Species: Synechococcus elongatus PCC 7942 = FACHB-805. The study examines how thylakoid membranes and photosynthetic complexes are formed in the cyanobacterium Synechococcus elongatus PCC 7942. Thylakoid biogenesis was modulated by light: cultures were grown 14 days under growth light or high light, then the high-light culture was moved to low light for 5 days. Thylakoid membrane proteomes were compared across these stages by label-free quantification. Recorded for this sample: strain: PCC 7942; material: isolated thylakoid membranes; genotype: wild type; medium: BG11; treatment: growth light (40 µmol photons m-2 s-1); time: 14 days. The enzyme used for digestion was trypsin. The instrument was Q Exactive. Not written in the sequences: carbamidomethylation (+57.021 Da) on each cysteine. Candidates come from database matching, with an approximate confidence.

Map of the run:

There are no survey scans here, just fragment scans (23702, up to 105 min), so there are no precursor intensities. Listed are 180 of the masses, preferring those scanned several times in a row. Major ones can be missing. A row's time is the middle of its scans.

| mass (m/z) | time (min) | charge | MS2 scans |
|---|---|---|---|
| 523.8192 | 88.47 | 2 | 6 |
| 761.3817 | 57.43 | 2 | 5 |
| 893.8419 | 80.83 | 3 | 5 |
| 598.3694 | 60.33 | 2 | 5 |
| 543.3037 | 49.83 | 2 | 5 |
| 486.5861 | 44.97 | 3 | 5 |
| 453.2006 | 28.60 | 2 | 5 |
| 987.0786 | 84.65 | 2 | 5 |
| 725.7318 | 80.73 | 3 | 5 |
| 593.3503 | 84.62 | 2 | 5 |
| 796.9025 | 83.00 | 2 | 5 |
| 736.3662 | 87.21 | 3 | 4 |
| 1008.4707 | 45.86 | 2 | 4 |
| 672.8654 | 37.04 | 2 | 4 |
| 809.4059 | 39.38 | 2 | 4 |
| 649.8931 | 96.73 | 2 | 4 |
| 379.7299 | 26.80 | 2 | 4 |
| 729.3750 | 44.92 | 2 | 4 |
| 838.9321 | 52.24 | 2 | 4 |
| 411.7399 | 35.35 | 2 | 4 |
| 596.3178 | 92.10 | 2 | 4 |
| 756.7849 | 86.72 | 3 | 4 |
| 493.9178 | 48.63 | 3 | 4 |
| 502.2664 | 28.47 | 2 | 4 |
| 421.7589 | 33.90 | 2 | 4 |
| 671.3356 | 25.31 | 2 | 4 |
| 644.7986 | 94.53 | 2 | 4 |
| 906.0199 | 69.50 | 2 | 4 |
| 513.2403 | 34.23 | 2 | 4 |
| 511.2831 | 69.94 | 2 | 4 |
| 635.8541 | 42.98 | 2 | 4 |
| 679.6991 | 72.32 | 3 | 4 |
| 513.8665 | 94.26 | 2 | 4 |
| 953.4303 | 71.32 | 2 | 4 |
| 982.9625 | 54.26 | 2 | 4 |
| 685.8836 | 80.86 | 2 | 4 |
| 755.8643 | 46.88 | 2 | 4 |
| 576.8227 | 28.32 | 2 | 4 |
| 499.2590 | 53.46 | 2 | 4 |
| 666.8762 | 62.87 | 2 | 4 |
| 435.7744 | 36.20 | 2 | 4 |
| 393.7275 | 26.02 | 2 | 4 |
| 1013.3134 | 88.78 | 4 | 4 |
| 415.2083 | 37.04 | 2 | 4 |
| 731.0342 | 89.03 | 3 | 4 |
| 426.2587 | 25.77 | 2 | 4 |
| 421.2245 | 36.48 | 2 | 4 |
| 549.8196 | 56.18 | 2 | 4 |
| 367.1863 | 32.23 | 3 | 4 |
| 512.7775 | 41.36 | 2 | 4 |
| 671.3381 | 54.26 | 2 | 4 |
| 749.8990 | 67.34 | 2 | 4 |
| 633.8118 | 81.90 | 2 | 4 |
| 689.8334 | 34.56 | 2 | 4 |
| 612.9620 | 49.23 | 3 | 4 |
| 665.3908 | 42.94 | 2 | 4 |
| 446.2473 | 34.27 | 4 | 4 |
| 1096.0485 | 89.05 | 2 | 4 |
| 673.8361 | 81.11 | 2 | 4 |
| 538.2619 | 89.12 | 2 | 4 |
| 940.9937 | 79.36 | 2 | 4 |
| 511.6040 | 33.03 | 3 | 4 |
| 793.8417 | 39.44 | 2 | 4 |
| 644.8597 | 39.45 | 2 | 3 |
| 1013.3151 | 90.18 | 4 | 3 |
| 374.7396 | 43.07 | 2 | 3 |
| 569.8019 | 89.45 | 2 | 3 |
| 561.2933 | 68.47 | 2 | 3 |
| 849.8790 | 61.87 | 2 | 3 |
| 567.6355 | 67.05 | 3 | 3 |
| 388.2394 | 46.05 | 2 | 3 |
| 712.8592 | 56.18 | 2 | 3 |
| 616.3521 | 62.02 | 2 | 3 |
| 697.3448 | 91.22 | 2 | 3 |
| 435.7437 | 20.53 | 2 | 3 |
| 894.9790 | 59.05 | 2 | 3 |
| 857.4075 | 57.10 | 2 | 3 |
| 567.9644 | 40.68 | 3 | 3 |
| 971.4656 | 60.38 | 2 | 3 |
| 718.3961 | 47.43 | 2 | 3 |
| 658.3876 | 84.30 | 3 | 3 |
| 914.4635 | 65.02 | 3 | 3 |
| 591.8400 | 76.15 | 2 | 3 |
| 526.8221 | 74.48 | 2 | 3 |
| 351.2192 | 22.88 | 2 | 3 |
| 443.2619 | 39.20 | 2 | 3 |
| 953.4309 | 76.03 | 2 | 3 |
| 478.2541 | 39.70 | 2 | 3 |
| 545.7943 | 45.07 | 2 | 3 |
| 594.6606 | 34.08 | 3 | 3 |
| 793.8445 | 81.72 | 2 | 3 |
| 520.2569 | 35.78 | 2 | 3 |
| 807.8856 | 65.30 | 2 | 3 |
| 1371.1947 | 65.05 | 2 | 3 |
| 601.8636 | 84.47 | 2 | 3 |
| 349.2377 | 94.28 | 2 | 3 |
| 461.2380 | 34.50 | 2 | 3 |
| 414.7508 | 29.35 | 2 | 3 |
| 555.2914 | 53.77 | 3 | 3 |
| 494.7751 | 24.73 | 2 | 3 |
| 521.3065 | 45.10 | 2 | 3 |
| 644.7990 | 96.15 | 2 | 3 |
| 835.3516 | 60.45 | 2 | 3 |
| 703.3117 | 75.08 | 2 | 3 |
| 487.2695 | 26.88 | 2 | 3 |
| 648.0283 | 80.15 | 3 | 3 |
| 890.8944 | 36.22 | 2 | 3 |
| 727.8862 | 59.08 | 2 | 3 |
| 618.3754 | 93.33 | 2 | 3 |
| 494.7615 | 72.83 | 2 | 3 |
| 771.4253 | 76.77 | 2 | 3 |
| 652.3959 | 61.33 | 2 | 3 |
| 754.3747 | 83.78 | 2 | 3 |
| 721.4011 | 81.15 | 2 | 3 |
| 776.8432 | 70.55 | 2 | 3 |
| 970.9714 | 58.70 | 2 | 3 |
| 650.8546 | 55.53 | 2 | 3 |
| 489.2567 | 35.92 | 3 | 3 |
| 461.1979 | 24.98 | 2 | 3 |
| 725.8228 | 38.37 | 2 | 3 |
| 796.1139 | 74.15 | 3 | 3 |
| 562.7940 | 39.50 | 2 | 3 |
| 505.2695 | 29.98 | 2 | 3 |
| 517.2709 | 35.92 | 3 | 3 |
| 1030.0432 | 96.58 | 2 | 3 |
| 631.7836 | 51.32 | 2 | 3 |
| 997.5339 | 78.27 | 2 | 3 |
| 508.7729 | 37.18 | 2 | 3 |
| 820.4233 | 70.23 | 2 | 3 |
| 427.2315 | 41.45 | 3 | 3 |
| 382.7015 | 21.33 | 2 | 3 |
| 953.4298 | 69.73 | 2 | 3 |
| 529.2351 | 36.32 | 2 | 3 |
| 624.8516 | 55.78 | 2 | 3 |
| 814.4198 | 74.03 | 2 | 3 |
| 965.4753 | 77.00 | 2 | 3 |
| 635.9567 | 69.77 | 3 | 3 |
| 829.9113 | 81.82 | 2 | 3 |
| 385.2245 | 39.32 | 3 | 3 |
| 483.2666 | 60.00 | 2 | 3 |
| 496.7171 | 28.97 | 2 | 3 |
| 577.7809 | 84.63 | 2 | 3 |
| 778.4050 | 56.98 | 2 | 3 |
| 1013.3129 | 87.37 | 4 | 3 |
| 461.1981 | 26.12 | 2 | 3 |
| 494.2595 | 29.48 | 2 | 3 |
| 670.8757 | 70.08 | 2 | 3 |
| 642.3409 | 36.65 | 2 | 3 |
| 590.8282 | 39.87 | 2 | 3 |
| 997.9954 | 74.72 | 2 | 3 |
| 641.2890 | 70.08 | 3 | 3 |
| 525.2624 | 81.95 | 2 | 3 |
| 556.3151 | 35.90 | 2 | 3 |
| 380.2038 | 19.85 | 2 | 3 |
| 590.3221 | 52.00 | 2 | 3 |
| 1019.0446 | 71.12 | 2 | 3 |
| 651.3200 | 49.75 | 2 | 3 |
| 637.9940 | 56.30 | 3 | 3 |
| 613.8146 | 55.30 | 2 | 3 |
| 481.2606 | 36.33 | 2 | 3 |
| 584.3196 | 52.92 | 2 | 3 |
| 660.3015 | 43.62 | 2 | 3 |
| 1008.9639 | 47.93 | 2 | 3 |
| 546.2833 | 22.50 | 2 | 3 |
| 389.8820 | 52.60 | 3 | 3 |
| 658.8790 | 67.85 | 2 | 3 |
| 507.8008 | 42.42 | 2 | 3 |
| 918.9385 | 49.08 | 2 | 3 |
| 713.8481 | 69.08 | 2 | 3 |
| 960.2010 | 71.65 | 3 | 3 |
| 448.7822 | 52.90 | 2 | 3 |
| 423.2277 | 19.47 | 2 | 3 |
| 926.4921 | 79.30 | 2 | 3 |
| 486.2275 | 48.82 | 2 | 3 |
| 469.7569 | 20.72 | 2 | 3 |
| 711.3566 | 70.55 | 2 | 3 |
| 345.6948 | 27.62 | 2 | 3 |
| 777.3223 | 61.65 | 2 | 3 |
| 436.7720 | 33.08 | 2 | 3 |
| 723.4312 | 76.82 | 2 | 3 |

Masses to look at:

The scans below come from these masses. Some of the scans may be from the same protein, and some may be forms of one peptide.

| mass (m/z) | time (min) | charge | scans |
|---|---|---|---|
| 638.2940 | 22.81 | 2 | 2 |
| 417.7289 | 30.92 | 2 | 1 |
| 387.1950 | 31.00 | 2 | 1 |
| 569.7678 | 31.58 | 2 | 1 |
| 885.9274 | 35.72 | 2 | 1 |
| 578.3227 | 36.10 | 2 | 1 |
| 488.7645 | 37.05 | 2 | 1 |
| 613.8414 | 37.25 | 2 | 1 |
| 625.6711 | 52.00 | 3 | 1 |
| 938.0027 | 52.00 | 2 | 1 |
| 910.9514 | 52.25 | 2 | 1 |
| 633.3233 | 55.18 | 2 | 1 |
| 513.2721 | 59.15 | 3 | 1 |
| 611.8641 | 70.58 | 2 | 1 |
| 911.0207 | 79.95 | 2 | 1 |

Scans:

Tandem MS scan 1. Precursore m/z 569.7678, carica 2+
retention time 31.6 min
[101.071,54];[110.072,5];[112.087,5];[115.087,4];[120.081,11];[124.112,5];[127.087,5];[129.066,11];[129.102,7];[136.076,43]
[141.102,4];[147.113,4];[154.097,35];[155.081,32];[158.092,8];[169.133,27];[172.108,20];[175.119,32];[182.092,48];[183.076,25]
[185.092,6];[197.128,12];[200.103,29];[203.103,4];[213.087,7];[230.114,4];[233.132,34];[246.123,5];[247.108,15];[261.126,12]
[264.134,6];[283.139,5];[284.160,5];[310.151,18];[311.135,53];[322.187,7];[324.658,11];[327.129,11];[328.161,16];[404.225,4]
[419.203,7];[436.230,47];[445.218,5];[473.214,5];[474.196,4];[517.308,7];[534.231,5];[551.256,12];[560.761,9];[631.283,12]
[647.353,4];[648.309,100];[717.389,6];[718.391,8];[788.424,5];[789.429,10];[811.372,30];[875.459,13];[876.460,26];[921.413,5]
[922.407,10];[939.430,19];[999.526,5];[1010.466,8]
ID: QAQYPDNFR
Probability correct: 0.99
Close rivals: nothing close
Peaks accounted for: 648.309 -> y5; 101.071 -> a1; 311.135 -> b3-NH3; 182.092 -> b2-H2O; 436.230 -> y3; 136.076 -> Y immonium; 175.119 -> y1; 811.372 -> y6; 200.103 -> b2; 183.076 -> b2-NH3; 172.108 -> a2; 939.430 -> y7; 310.151 -> b3-H2O; 328.161 -> b3; 631.283 -> y5-NH3; 551.256 -> y4; 324.658 -> y5^2+; 327.129 -> int PDN; 120.081 -> F immonium; 922.407 -> y7-NH3; 560.761 -> parent-H2O^2+; 1010.466 -> y8; 158.092 -> y1-NH3; 322.187 -> y2; 213.087 -> int PD; 419.203 -> y3-NH3; 185.092 -> int PD-CO; 473.214 -> b4-H2O; 112.087 -> R-NH3 immonium; 534.231 -> y4-NH3; 921.413 -> y7-H2O; 474.196 -> b4-NH3

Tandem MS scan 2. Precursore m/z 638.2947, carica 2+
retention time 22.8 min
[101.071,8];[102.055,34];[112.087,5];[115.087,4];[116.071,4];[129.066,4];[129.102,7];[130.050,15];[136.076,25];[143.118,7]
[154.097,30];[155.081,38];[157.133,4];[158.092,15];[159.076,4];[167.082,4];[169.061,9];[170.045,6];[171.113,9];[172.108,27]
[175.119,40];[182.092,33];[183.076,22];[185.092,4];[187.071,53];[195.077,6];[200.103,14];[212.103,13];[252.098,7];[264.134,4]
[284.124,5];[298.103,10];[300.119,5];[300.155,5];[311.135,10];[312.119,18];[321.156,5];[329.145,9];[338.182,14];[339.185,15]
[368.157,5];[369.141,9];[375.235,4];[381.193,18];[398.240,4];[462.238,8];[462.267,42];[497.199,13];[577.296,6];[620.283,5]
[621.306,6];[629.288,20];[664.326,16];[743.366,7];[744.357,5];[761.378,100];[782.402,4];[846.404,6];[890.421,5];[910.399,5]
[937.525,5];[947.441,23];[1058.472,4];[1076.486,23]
ID: QAEGEPSDSSIR
Probability correct: 0.99
Close rivals: nothing close
Peaks accounted for: 761.378 -> y7; 187.071 -> int EG; 462.267 -> y4; 175.119 -> y1; 102.055 -> E immonium; 182.092 -> b2-H2O; 172.108 -> a2; 1076.486 -> y10; 947.441 -> y9; 183.076 -> b2-NH3; 629.288 -> parent-H2O^2+; 312.119 -> b3-NH3; 381.193 -> y7^2+; 664.326 -> y6; 158.092 -> y1-NH3; 200.103 -> b2; 497.199 -> b5-H2O; 311.135 -> b3-H2O; 169.061 -> int EG-H2O; 369.141 -> b4-NH3; 329.145 -> b3; 101.071 -> a1; 743.366 -> y7-H2O; 577.296 -> y5; 890.421 -> y8; 284.124 -> int GEP; 744.357 -> y7-NH3; 112.087 -> R-NH3 immonium; 300.119 -> int PSD; 368.157 -> b4-H2O; 185.092 -> int PS; 159.076 -> int EG-CO; 1058.472 -> y10-H2O; 375.235 -> y3; 167.082 -> int PS-H2O

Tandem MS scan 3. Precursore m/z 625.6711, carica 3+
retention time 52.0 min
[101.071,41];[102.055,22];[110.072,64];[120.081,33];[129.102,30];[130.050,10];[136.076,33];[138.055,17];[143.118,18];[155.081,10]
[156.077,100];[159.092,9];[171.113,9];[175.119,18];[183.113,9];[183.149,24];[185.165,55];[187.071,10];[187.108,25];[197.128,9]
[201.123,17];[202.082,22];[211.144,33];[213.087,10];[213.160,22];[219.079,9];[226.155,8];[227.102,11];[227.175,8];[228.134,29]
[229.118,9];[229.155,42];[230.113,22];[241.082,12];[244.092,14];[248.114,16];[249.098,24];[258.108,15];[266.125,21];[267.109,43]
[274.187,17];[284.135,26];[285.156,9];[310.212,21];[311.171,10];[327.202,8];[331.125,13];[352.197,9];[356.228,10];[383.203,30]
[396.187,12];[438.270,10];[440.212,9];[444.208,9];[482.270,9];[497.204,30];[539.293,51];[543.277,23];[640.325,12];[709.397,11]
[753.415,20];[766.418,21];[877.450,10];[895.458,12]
ID: VLSNEPLVQEGGIGVVQH
Probability correct: 0.99
Close rivals: nothing close
Peaks accounted for: 156.077 -> y1; 110.072 -> H immonium; 185.165 -> a2; 539.293 -> y5; 267.109 -> y2-NH3; 101.071 -> Q immonium; 383.203 -> y3; 228.134 -> int GGI; 284.135 -> y2; 543.277 -> b5; 213.160 -> b2; 102.055 -> E immonium; 310.212 -> int PLV; 266.125 -> y2-H2O; 766.418 -> y8; 753.415 -> b7; 244.092 -> int EGG; 331.125 -> int SNE; 640.325 -> b6; 895.458 -> y9; 709.397 -> y7; 438.270 -> int PLVQ; 877.450 -> y9-H2O; 444.208 -> int LSNE; 482.270 -> y4; 285.156 -> int GGIG; 327.202 -> int VVQ

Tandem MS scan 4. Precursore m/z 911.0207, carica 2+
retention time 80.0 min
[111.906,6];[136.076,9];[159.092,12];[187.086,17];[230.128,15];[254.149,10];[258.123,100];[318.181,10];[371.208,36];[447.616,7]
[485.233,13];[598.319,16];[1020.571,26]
ID: AWLIFGIPTTANILYK
Probability correct: 0.60
Close rivals: nothing close
Peaks accounted for: 258.123 -> b2; 371.208 -> b3; 1020.571 -> y9; 598.319 -> int PTTANI; 230.128 -> a2; 485.233 -> int PTTAN; 159.092 -> W immonium; 318.181 -> int IFG; 136.076 -> Y immonium

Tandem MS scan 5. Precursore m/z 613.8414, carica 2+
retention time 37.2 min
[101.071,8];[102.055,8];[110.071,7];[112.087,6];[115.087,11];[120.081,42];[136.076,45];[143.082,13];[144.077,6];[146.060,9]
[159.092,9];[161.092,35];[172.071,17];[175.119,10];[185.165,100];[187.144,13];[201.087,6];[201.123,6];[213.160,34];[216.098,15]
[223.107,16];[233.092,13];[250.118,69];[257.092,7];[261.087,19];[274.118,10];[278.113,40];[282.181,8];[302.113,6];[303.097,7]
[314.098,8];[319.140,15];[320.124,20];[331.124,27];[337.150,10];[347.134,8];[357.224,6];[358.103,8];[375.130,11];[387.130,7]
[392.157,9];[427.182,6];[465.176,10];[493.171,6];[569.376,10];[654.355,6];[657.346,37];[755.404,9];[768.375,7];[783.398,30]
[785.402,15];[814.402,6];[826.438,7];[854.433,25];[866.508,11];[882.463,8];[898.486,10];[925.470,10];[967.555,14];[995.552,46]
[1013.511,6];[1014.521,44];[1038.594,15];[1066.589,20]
ID: IVSIRPAEEAAA
Probability correct: 0.99
Close rivals: nothing close
Peaks accounted for: 185.165 -> a2; 995.552 -> b9; 1014.521 -> y10; 161.092 -> y2; 213.160 -> b2; 1066.589 -> b10; 1038.594 -> a10; 967.555 -> a9; 143.082 -> y2-H2O; 866.508 -> b8; 569.376 -> b5; 282.181 -> b3-H2O; 102.055 -> E immonium; 357.224 -> int SIR; 814.402 -> y8; 427.182 -> int PAEE; 112.087 -> R-NH3 immonium

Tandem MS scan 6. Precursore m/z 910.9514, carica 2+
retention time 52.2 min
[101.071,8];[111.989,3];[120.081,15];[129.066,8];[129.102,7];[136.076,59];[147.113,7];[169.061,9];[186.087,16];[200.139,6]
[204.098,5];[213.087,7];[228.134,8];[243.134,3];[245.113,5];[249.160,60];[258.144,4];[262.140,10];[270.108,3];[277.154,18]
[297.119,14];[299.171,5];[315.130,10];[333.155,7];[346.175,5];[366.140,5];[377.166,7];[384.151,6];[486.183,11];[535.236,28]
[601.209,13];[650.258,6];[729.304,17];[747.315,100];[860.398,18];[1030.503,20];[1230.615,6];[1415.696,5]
ID: YIEGQSIGIIPDGTDDK
Probability correct: 0.99
Close rivals: nothing close
Peaks accounted for: 747.315 -> y7; 249.160 -> a2; 136.076 -> Y immonium; 535.236 -> y5; 1030.503 -> y10; 277.154 -> b2; 860.398 -> y8; 729.304 -> y7-H2O; 186.087 -> int GQ; 297.119 -> int EGQ-H2O; 601.209 -> int PDGTDD; 486.183 -> int PDGTD; 315.130 -> int EGQ; 262.140 -> y2; 101.071 -> Q immonium; 213.087 -> int PD; 147.113 -> y1; 129.102 -> y1-H2O; 377.166 -> y3; 1230.615 -> y12; 650.258 -> y6; 245.113 -> y2-NH3; 1415.696 -> y14; 258.144 -> int SIG; 243.134 -> int IE; 270.108 -> int PDG

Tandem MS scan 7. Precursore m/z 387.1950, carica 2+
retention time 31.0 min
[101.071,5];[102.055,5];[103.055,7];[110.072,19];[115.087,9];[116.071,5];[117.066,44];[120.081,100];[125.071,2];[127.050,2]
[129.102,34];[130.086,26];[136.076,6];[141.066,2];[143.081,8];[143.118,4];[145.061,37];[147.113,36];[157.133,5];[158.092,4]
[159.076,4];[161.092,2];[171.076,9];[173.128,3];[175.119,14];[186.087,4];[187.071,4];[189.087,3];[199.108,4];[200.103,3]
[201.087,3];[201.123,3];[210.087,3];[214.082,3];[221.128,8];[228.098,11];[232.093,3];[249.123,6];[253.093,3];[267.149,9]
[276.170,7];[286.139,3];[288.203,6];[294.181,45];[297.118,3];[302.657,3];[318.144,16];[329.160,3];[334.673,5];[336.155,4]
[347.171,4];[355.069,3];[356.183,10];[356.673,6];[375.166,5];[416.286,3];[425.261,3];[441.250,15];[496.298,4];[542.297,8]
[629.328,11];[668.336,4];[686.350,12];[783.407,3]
ID: SGSTFFK
Probability correct: 0.99
Close rivals: nothing close
Peaks accounted for: 120.081 -> F immonium; 294.181 -> y2; 117.066 -> a2; 145.061 -> b2; 147.113 -> y1; 129.102 -> y1-H2O; 130.086 -> y1-NH3; 318.144 -> int STF-H2O; 441.250 -> y3; 686.350 -> y6; 629.328 -> y5; 171.076 -> int ST-H2O; 542.297 -> y4; 221.128 -> int TF-CO; 276.170 -> y2-H2O; 249.123 -> int TF; 334.673 -> y6-H2O^2+; 336.155 -> int STF; 668.336 -> y6-H2O; 232.093 -> b3; 214.082 -> b3-H2O; 189.087 -> int ST; 161.092 -> int ST-CO; 127.050 -> b2-H2O

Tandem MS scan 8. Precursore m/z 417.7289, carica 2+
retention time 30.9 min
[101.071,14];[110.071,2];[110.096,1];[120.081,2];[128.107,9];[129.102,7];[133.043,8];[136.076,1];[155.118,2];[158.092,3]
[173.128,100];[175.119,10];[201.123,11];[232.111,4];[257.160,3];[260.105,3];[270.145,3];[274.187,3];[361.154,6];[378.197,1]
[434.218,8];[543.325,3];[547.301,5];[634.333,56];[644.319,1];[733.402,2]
ID: TVSLCVR
Probability correct: 0.99
Close rivals: nothing close
Peaks accounted for: 173.128 -> a2; 634.333 -> y5; 201.123 -> b2; 175.119 -> y1; 434.218 -> y3; 133.043 -> C(cam) immonium; 361.154 -> int SLC; 547.301 -> y4; 232.111 -> int CV-CO; 270.145 -> b3-H2O; 274.187 -> y2; 257.160 -> y2-NH3; 158.092 -> y1-NH3; 260.105 -> int CV; 733.402 -> y6

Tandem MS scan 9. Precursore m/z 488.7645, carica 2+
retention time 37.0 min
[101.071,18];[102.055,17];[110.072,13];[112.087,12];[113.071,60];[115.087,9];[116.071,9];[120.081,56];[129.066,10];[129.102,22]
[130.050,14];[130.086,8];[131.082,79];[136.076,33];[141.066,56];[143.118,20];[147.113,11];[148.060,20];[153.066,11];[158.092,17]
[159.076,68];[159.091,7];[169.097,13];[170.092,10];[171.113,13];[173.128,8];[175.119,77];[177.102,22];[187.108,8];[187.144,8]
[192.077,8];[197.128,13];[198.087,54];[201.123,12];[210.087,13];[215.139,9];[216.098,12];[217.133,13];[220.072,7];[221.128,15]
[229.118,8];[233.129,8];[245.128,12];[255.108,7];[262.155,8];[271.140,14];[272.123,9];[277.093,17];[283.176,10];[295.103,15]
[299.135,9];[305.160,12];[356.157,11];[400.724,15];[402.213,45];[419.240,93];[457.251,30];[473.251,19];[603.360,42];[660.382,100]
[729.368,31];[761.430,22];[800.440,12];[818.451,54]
ID: GTGTGIAPFR
Probability correct: 0.99
Close rivals: nothing close
Peaks accounted for: 660.382 -> y6; 419.240 -> y3; 131.082 -> a2; 175.119 -> y1; 159.076 -> b2; 120.081 -> F immonium; 141.066 -> b2-H2O; 818.451 -> y8; 198.087 -> b3-H2O; 402.213 -> y3-NH3; 603.360 -> y5; 761.430 -> y7; 143.118 -> int GI-CO; 473.251 -> y4-NH3; 158.092 -> y1-NH3; 400.724 -> y8-H2O^2+; 217.133 -> int PF-CO; 169.097 -> int AP; 171.113 -> int GI; 245.128 -> int PF; 800.440 -> y8-H2O; 305.160 -> y2-NH3; 216.098 -> b3; 112.087 -> R-NH3 immonium; 356.157 -> b5-H2O; 299.135 -> b4-H2O

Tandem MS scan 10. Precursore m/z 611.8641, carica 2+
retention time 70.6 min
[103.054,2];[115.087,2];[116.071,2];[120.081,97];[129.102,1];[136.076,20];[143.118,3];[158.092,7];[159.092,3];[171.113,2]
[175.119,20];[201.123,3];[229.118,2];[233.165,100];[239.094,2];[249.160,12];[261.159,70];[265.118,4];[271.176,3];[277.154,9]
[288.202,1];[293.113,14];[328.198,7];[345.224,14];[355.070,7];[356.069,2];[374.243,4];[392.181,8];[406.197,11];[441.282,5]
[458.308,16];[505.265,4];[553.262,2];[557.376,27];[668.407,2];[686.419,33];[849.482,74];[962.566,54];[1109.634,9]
ID: LFIYEVIGLR
Probability correct: 0.99
Close rivals: nothing close
Peaks accounted for: 233.165 -> a2; 120.081 -> F immonium; 849.482 -> y7; 261.159 -> b2; 962.566 -> y8; 686.419 -> y6; 557.376 -> y5; 136.076 -> Y immonium; 175.119 -> y1; 458.308 -> y4; 293.113 -> int YE; 345.224 -> y3; 249.160 -> int IY-CO; 406.197 -> int IYE; 1109.634 -> y9; 277.154 -> int IY; 392.181 -> int YEV; 328.198 -> y3-NH3; 158.092 -> y1-NH3; 441.282 -> y4-NH3; 505.265 -> int IYEV; 265.118 -> int YE-CO; 374.243 -> b3; 201.123 -> int EV-CO; 143.118 -> int IG-CO; 271.176 -> y2-NH3; 668.407 -> y6-H2O; 171.113 -> int IG; 229.118 -> int EV; 553.262 -> int FIYE; 288.202 -> y2

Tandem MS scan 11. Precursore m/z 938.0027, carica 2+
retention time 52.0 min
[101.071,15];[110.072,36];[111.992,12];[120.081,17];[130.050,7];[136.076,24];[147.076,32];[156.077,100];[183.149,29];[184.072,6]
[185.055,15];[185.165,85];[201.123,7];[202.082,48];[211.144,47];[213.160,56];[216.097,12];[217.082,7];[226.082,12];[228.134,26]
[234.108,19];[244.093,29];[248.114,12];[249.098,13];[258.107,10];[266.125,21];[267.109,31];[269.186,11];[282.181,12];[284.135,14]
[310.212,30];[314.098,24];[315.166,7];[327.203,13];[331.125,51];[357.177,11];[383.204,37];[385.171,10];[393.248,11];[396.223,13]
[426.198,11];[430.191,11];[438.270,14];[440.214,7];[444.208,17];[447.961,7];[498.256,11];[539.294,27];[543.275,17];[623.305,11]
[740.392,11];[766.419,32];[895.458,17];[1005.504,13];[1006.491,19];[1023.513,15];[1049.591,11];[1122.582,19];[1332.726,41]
Same neutral mass as scan 3, at another charge and at about the same time. The peaks in common include scan 3's b2, b5, y1, y2, y3, y5, y8 and y9.
ID: VLSNEPLVQEGGIGVVQH
Probability correct: 0.99
Close rivals: nothing close
Peaks accounted for: 156.077 -> y1; 185.165 -> a2; 213.160 -> b2; 331.125 -> int SNE; 202.082 -> int SN; 211.144 -> int PL; 1332.726 -> y13; 383.204 -> y3; 110.072 -> H immonium; 766.419 -> y8; 267.109 -> y2-NH3; 310.212 -> int PLV; 183.149 -> int PL-CO; 244.093 -> int NE; 539.294 -> y5; 228.134 -> int VQ; 266.125 -> y2-H2O; 1006.491 -> y10-NH3; 1122.582 -> y11; 543.275 -> b5; 895.458 -> y9; 444.208 -> int LSNE; 101.071 -> Q immonium; 1023.513 -> y10; 438.270 -> int PLVQ; 284.135 -> y2; 1005.504 -> y10-H2O; 396.223 -> b4-H2O; 327.203 -> int VVQ; 282.181 -> b3-H2O; 226.082 -> int NE-H2O; 216.097 -> int NE-CO; 357.177 -> int VQE; 623.305 -> b6-NH3; 258.107 -> int QE; 315.166 -> int LSN; 201.123 -> int LS; 184.072 -> int SN-H2O

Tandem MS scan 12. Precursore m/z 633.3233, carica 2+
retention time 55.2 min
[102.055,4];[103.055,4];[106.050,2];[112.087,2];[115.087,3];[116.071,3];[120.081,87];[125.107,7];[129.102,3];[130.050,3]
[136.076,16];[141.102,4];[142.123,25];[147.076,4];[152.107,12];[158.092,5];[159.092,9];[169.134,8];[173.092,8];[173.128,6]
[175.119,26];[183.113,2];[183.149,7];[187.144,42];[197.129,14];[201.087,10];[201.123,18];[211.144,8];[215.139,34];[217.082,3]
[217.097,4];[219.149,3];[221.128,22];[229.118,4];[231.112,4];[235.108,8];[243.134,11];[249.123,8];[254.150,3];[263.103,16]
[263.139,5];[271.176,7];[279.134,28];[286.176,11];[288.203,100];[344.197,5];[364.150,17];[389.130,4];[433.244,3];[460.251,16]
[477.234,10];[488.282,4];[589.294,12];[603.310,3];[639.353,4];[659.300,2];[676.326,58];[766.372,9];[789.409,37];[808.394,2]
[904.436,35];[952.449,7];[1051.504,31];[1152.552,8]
ID: LTFDISEGDLR
Probability correct: 0.99
Close rivals: nothing close
Peaks accounted for: 288.203 -> y2; 120.081 -> F immonium; 676.326 -> y6; 187.144 -> a2; 789.409 -> y7; 904.436 -> y8; 215.139 -> b2; 1051.504 -> y9; 175.119 -> y1; 221.128 -> int TF-CO; 201.123 -> int IS; 364.150 -> int TFD; 263.103 -> int FD; 460.251 -> y4; 197.129 -> b2-H2O; 589.294 -> y5; 477.234 -> b4; 249.123 -> int TF; 1152.552 -> y10; 235.108 -> int FD-CO; 271.176 -> y2-NH3; 173.128 -> int IS-CO; 158.092 -> y1-NH3; 344.197 -> b3-H2O; 102.055 -> E immonium; 229.118 -> int DI; 389.130 -> int SEGD; 231.112 -> int TF-H2O; 217.082 -> int SE; 183.113 -> int IS-H2O; 112.087 -> R-NH3 immonium; 659.300 -> y6-NH3

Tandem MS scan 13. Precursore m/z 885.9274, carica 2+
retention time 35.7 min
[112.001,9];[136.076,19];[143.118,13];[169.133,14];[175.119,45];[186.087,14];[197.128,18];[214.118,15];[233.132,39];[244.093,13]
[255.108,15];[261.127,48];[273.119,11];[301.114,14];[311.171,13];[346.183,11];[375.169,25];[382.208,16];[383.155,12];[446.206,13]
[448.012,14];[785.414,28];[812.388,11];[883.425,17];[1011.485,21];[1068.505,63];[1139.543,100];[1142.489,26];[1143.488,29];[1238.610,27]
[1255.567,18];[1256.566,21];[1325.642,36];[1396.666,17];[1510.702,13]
ID: M(+15.99)LNASVAGGAATTTYGNR
Probability correct: 0.99
Close rivals: nothing close
Peaks accounted for: 1139.543 -> y12; 1068.505 -> y11; 261.127 -> b2; 175.119 -> y1; 233.132 -> a2; 1325.642 -> y14; 1238.610 -> y13; 375.169 -> b3; 1011.485 -> y10; 136.076 -> Y immonium; 197.128 -> b2-CH4SO; 883.425 -> y8; 382.208 -> b4-CH4SO; 255.108 -> int NAS-H2O; 186.087 -> int NA; 446.206 -> b4; 311.171 -> b3-CH4SO; 346.183 -> y3; 812.388 -> y7; 273.119 -> int NAS

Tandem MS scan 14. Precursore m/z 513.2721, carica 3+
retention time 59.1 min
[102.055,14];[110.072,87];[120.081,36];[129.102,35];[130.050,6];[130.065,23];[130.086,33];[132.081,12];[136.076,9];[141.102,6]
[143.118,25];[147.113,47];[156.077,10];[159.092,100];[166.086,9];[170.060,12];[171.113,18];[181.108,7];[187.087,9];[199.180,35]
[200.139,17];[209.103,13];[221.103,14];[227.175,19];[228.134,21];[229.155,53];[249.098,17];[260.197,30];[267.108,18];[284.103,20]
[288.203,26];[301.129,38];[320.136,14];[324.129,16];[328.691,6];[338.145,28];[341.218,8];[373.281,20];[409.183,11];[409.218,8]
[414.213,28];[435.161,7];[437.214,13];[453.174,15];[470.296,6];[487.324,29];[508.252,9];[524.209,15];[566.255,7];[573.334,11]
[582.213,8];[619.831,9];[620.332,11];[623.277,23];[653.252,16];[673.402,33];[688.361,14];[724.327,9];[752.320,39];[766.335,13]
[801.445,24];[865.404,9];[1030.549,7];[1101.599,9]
ID: VAEHADEIWNLLK
Probability correct: 0.99
Close rivals: nothing close
Peaks accounted for: 159.092 -> W immonium; 110.072 -> H immonium; 147.113 -> y1; 752.320 -> b7; 301.129 -> int WN; 199.180 -> int LL-CO; 129.102 -> y1-H2O; 673.402 -> y5; 130.086 -> y1-NH3; 260.197 -> y2; 487.324 -> y4; 338.145 -> int AEH; 414.213 -> int IWN; 143.118 -> a2; 623.277 -> b6; 228.134 -> int NL; 373.281 -> y3; 227.175 -> int LL; 267.108 -> int EH; 171.113 -> b2; 249.098 -> int EH-H2O; 200.139 -> int NL-CO; 324.129 -> int HAD; 453.174 -> int EHAD; 320.136 -> int AEH-H2O; 102.055 -> E immonium; 209.103 -> int HA; 437.214 -> b4; 620.332 -> y10^2+ isotope; 409.183 -> int AEHA; 1101.599 -> y9; 865.404 -> b8; 724.327 -> a7; 508.252 -> b5; 619.831 -> y10^2+; 341.218 -> int NLL; 409.218 -> a4; 1030.549 -> y8; 181.108 -> int HA-CO; 470.296 -> y4-NH3; 328.691 -> y5-NH3^2+

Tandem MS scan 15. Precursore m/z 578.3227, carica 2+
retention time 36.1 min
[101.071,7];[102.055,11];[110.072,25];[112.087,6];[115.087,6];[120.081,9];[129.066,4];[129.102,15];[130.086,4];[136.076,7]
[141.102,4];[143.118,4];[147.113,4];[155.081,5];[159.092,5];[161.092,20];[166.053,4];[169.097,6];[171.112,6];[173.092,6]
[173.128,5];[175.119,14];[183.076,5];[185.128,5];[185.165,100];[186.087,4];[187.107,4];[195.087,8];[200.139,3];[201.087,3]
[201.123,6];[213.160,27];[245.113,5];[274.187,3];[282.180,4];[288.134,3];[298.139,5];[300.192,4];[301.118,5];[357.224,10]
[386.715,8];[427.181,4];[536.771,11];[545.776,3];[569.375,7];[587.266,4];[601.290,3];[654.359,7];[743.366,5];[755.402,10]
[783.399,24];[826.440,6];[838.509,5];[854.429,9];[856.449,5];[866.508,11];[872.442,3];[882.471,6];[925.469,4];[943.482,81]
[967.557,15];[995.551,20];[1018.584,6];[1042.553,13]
Compared with scan 5, the neutral mass is about 71.04 Da lighter. Shared peaks include scan 5's b2, b5, b8, b9 and y2. Moved by the same mass: scan 5's y8 to 743.366 (y7 here), y10 to 943.482 (y9 here).
ID: IVSIRPAEEAA
Probability correct: 0.99
Close rivals: nothing close
Peaks accounted for: 185.165 -> a2; 943.482 -> y9; 213.160 -> b2; 995.551 -> b9; 161.092 -> y2; 967.557 -> a9; 1042.553 -> y10; 102.055 -> E immonium; 866.508 -> b8; 357.224 -> int SIR; 569.375 -> b5; 112.087 -> R-NH3 immonium; 173.092 -> int AE-CO; 169.097 -> int PA; 201.123 -> int SI; 856.449 -> y8; 298.139 -> int PAE; 173.128 -> int SI-CO; 838.509 -> a8; 743.366 -> y7; 183.076 -> int AE-H2O; 282.180 -> b3-H2O; 427.181 -> int PAEE; 300.192 -> b3; 587.266 -> y6; 925.469 -> y9-H2O; 141.102 -> int PA-CO; 187.107 -> int VS; 201.087 -> int AE

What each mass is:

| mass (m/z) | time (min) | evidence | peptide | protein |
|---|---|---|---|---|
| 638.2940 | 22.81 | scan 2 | QAEGEPSDSSIR | Ferredoxin--NADP reductase (Q31PL1) |
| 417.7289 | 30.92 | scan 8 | TVSLCVR | Ferredoxin--NADP reductase (Q31PL1) |
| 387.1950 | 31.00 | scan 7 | SGSTFFK | Ferredoxin--NADP reductase (Q31PL1) |
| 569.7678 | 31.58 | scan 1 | QAQYPDNFR | Ferredoxin--NADP reductase (Q31PL1) |
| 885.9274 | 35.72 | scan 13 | M(+15.99)LNASVAGGAATTTYGNR | Ferredoxin--NADP reductase (Q31PL1) |
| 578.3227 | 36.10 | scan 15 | IVSIRPAEEAA | Ferredoxin--NADP reductase (Q31PL1) |
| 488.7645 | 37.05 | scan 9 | GTGTGIAPFR | Ferredoxin--NADP reductase (Q31PL1) |
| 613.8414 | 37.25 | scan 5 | IVSIRPAEEAAA | Ferredoxin--NADP reductase (Q31PL1) |
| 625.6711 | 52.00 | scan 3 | VLSNEPLVQEGGIGVVQH | Ferredoxin--NADP reductase (Q31PL1) |
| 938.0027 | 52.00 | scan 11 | VLSNEPLVQEGGIGVVQH | Ferredoxin--NADP reductase (Q31PL1) |
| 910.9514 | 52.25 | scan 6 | YIEGQSIGIIPDGTDDK | Ferredoxin--NADP reductase (Q31PL1) |
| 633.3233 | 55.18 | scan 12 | LTFDISEGDLR | Ferredoxin--NADP reductase (Q31PL1) |
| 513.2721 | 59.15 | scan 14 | VAEHADEIWNLLK | Ferredoxin--NADP reductase (Q31PL1) |
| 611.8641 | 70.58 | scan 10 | LFIYEVIGLR | Ferredoxin--NADP reductase (Q31PL1) |
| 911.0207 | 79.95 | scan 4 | AWLIFGIPTTANILYK (uncertain) | Ferredoxin--NADP reductase (Q31PL1), if the peptide is right |

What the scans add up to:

- Scans 1, 2, 3, 5, 6, 7, 8, 9, 10, 11, 12, 13, 14 and 15: 13 peptides of Ferredoxin--NADP reductase (Synpcc7942_0978, Q31PL1). These scans cover residues 1-40, 42-48, 68-79, 126-171, 195-201, 254-263, 309-317 and 340-352 of its 403 residues. Scan 4 may belong here too.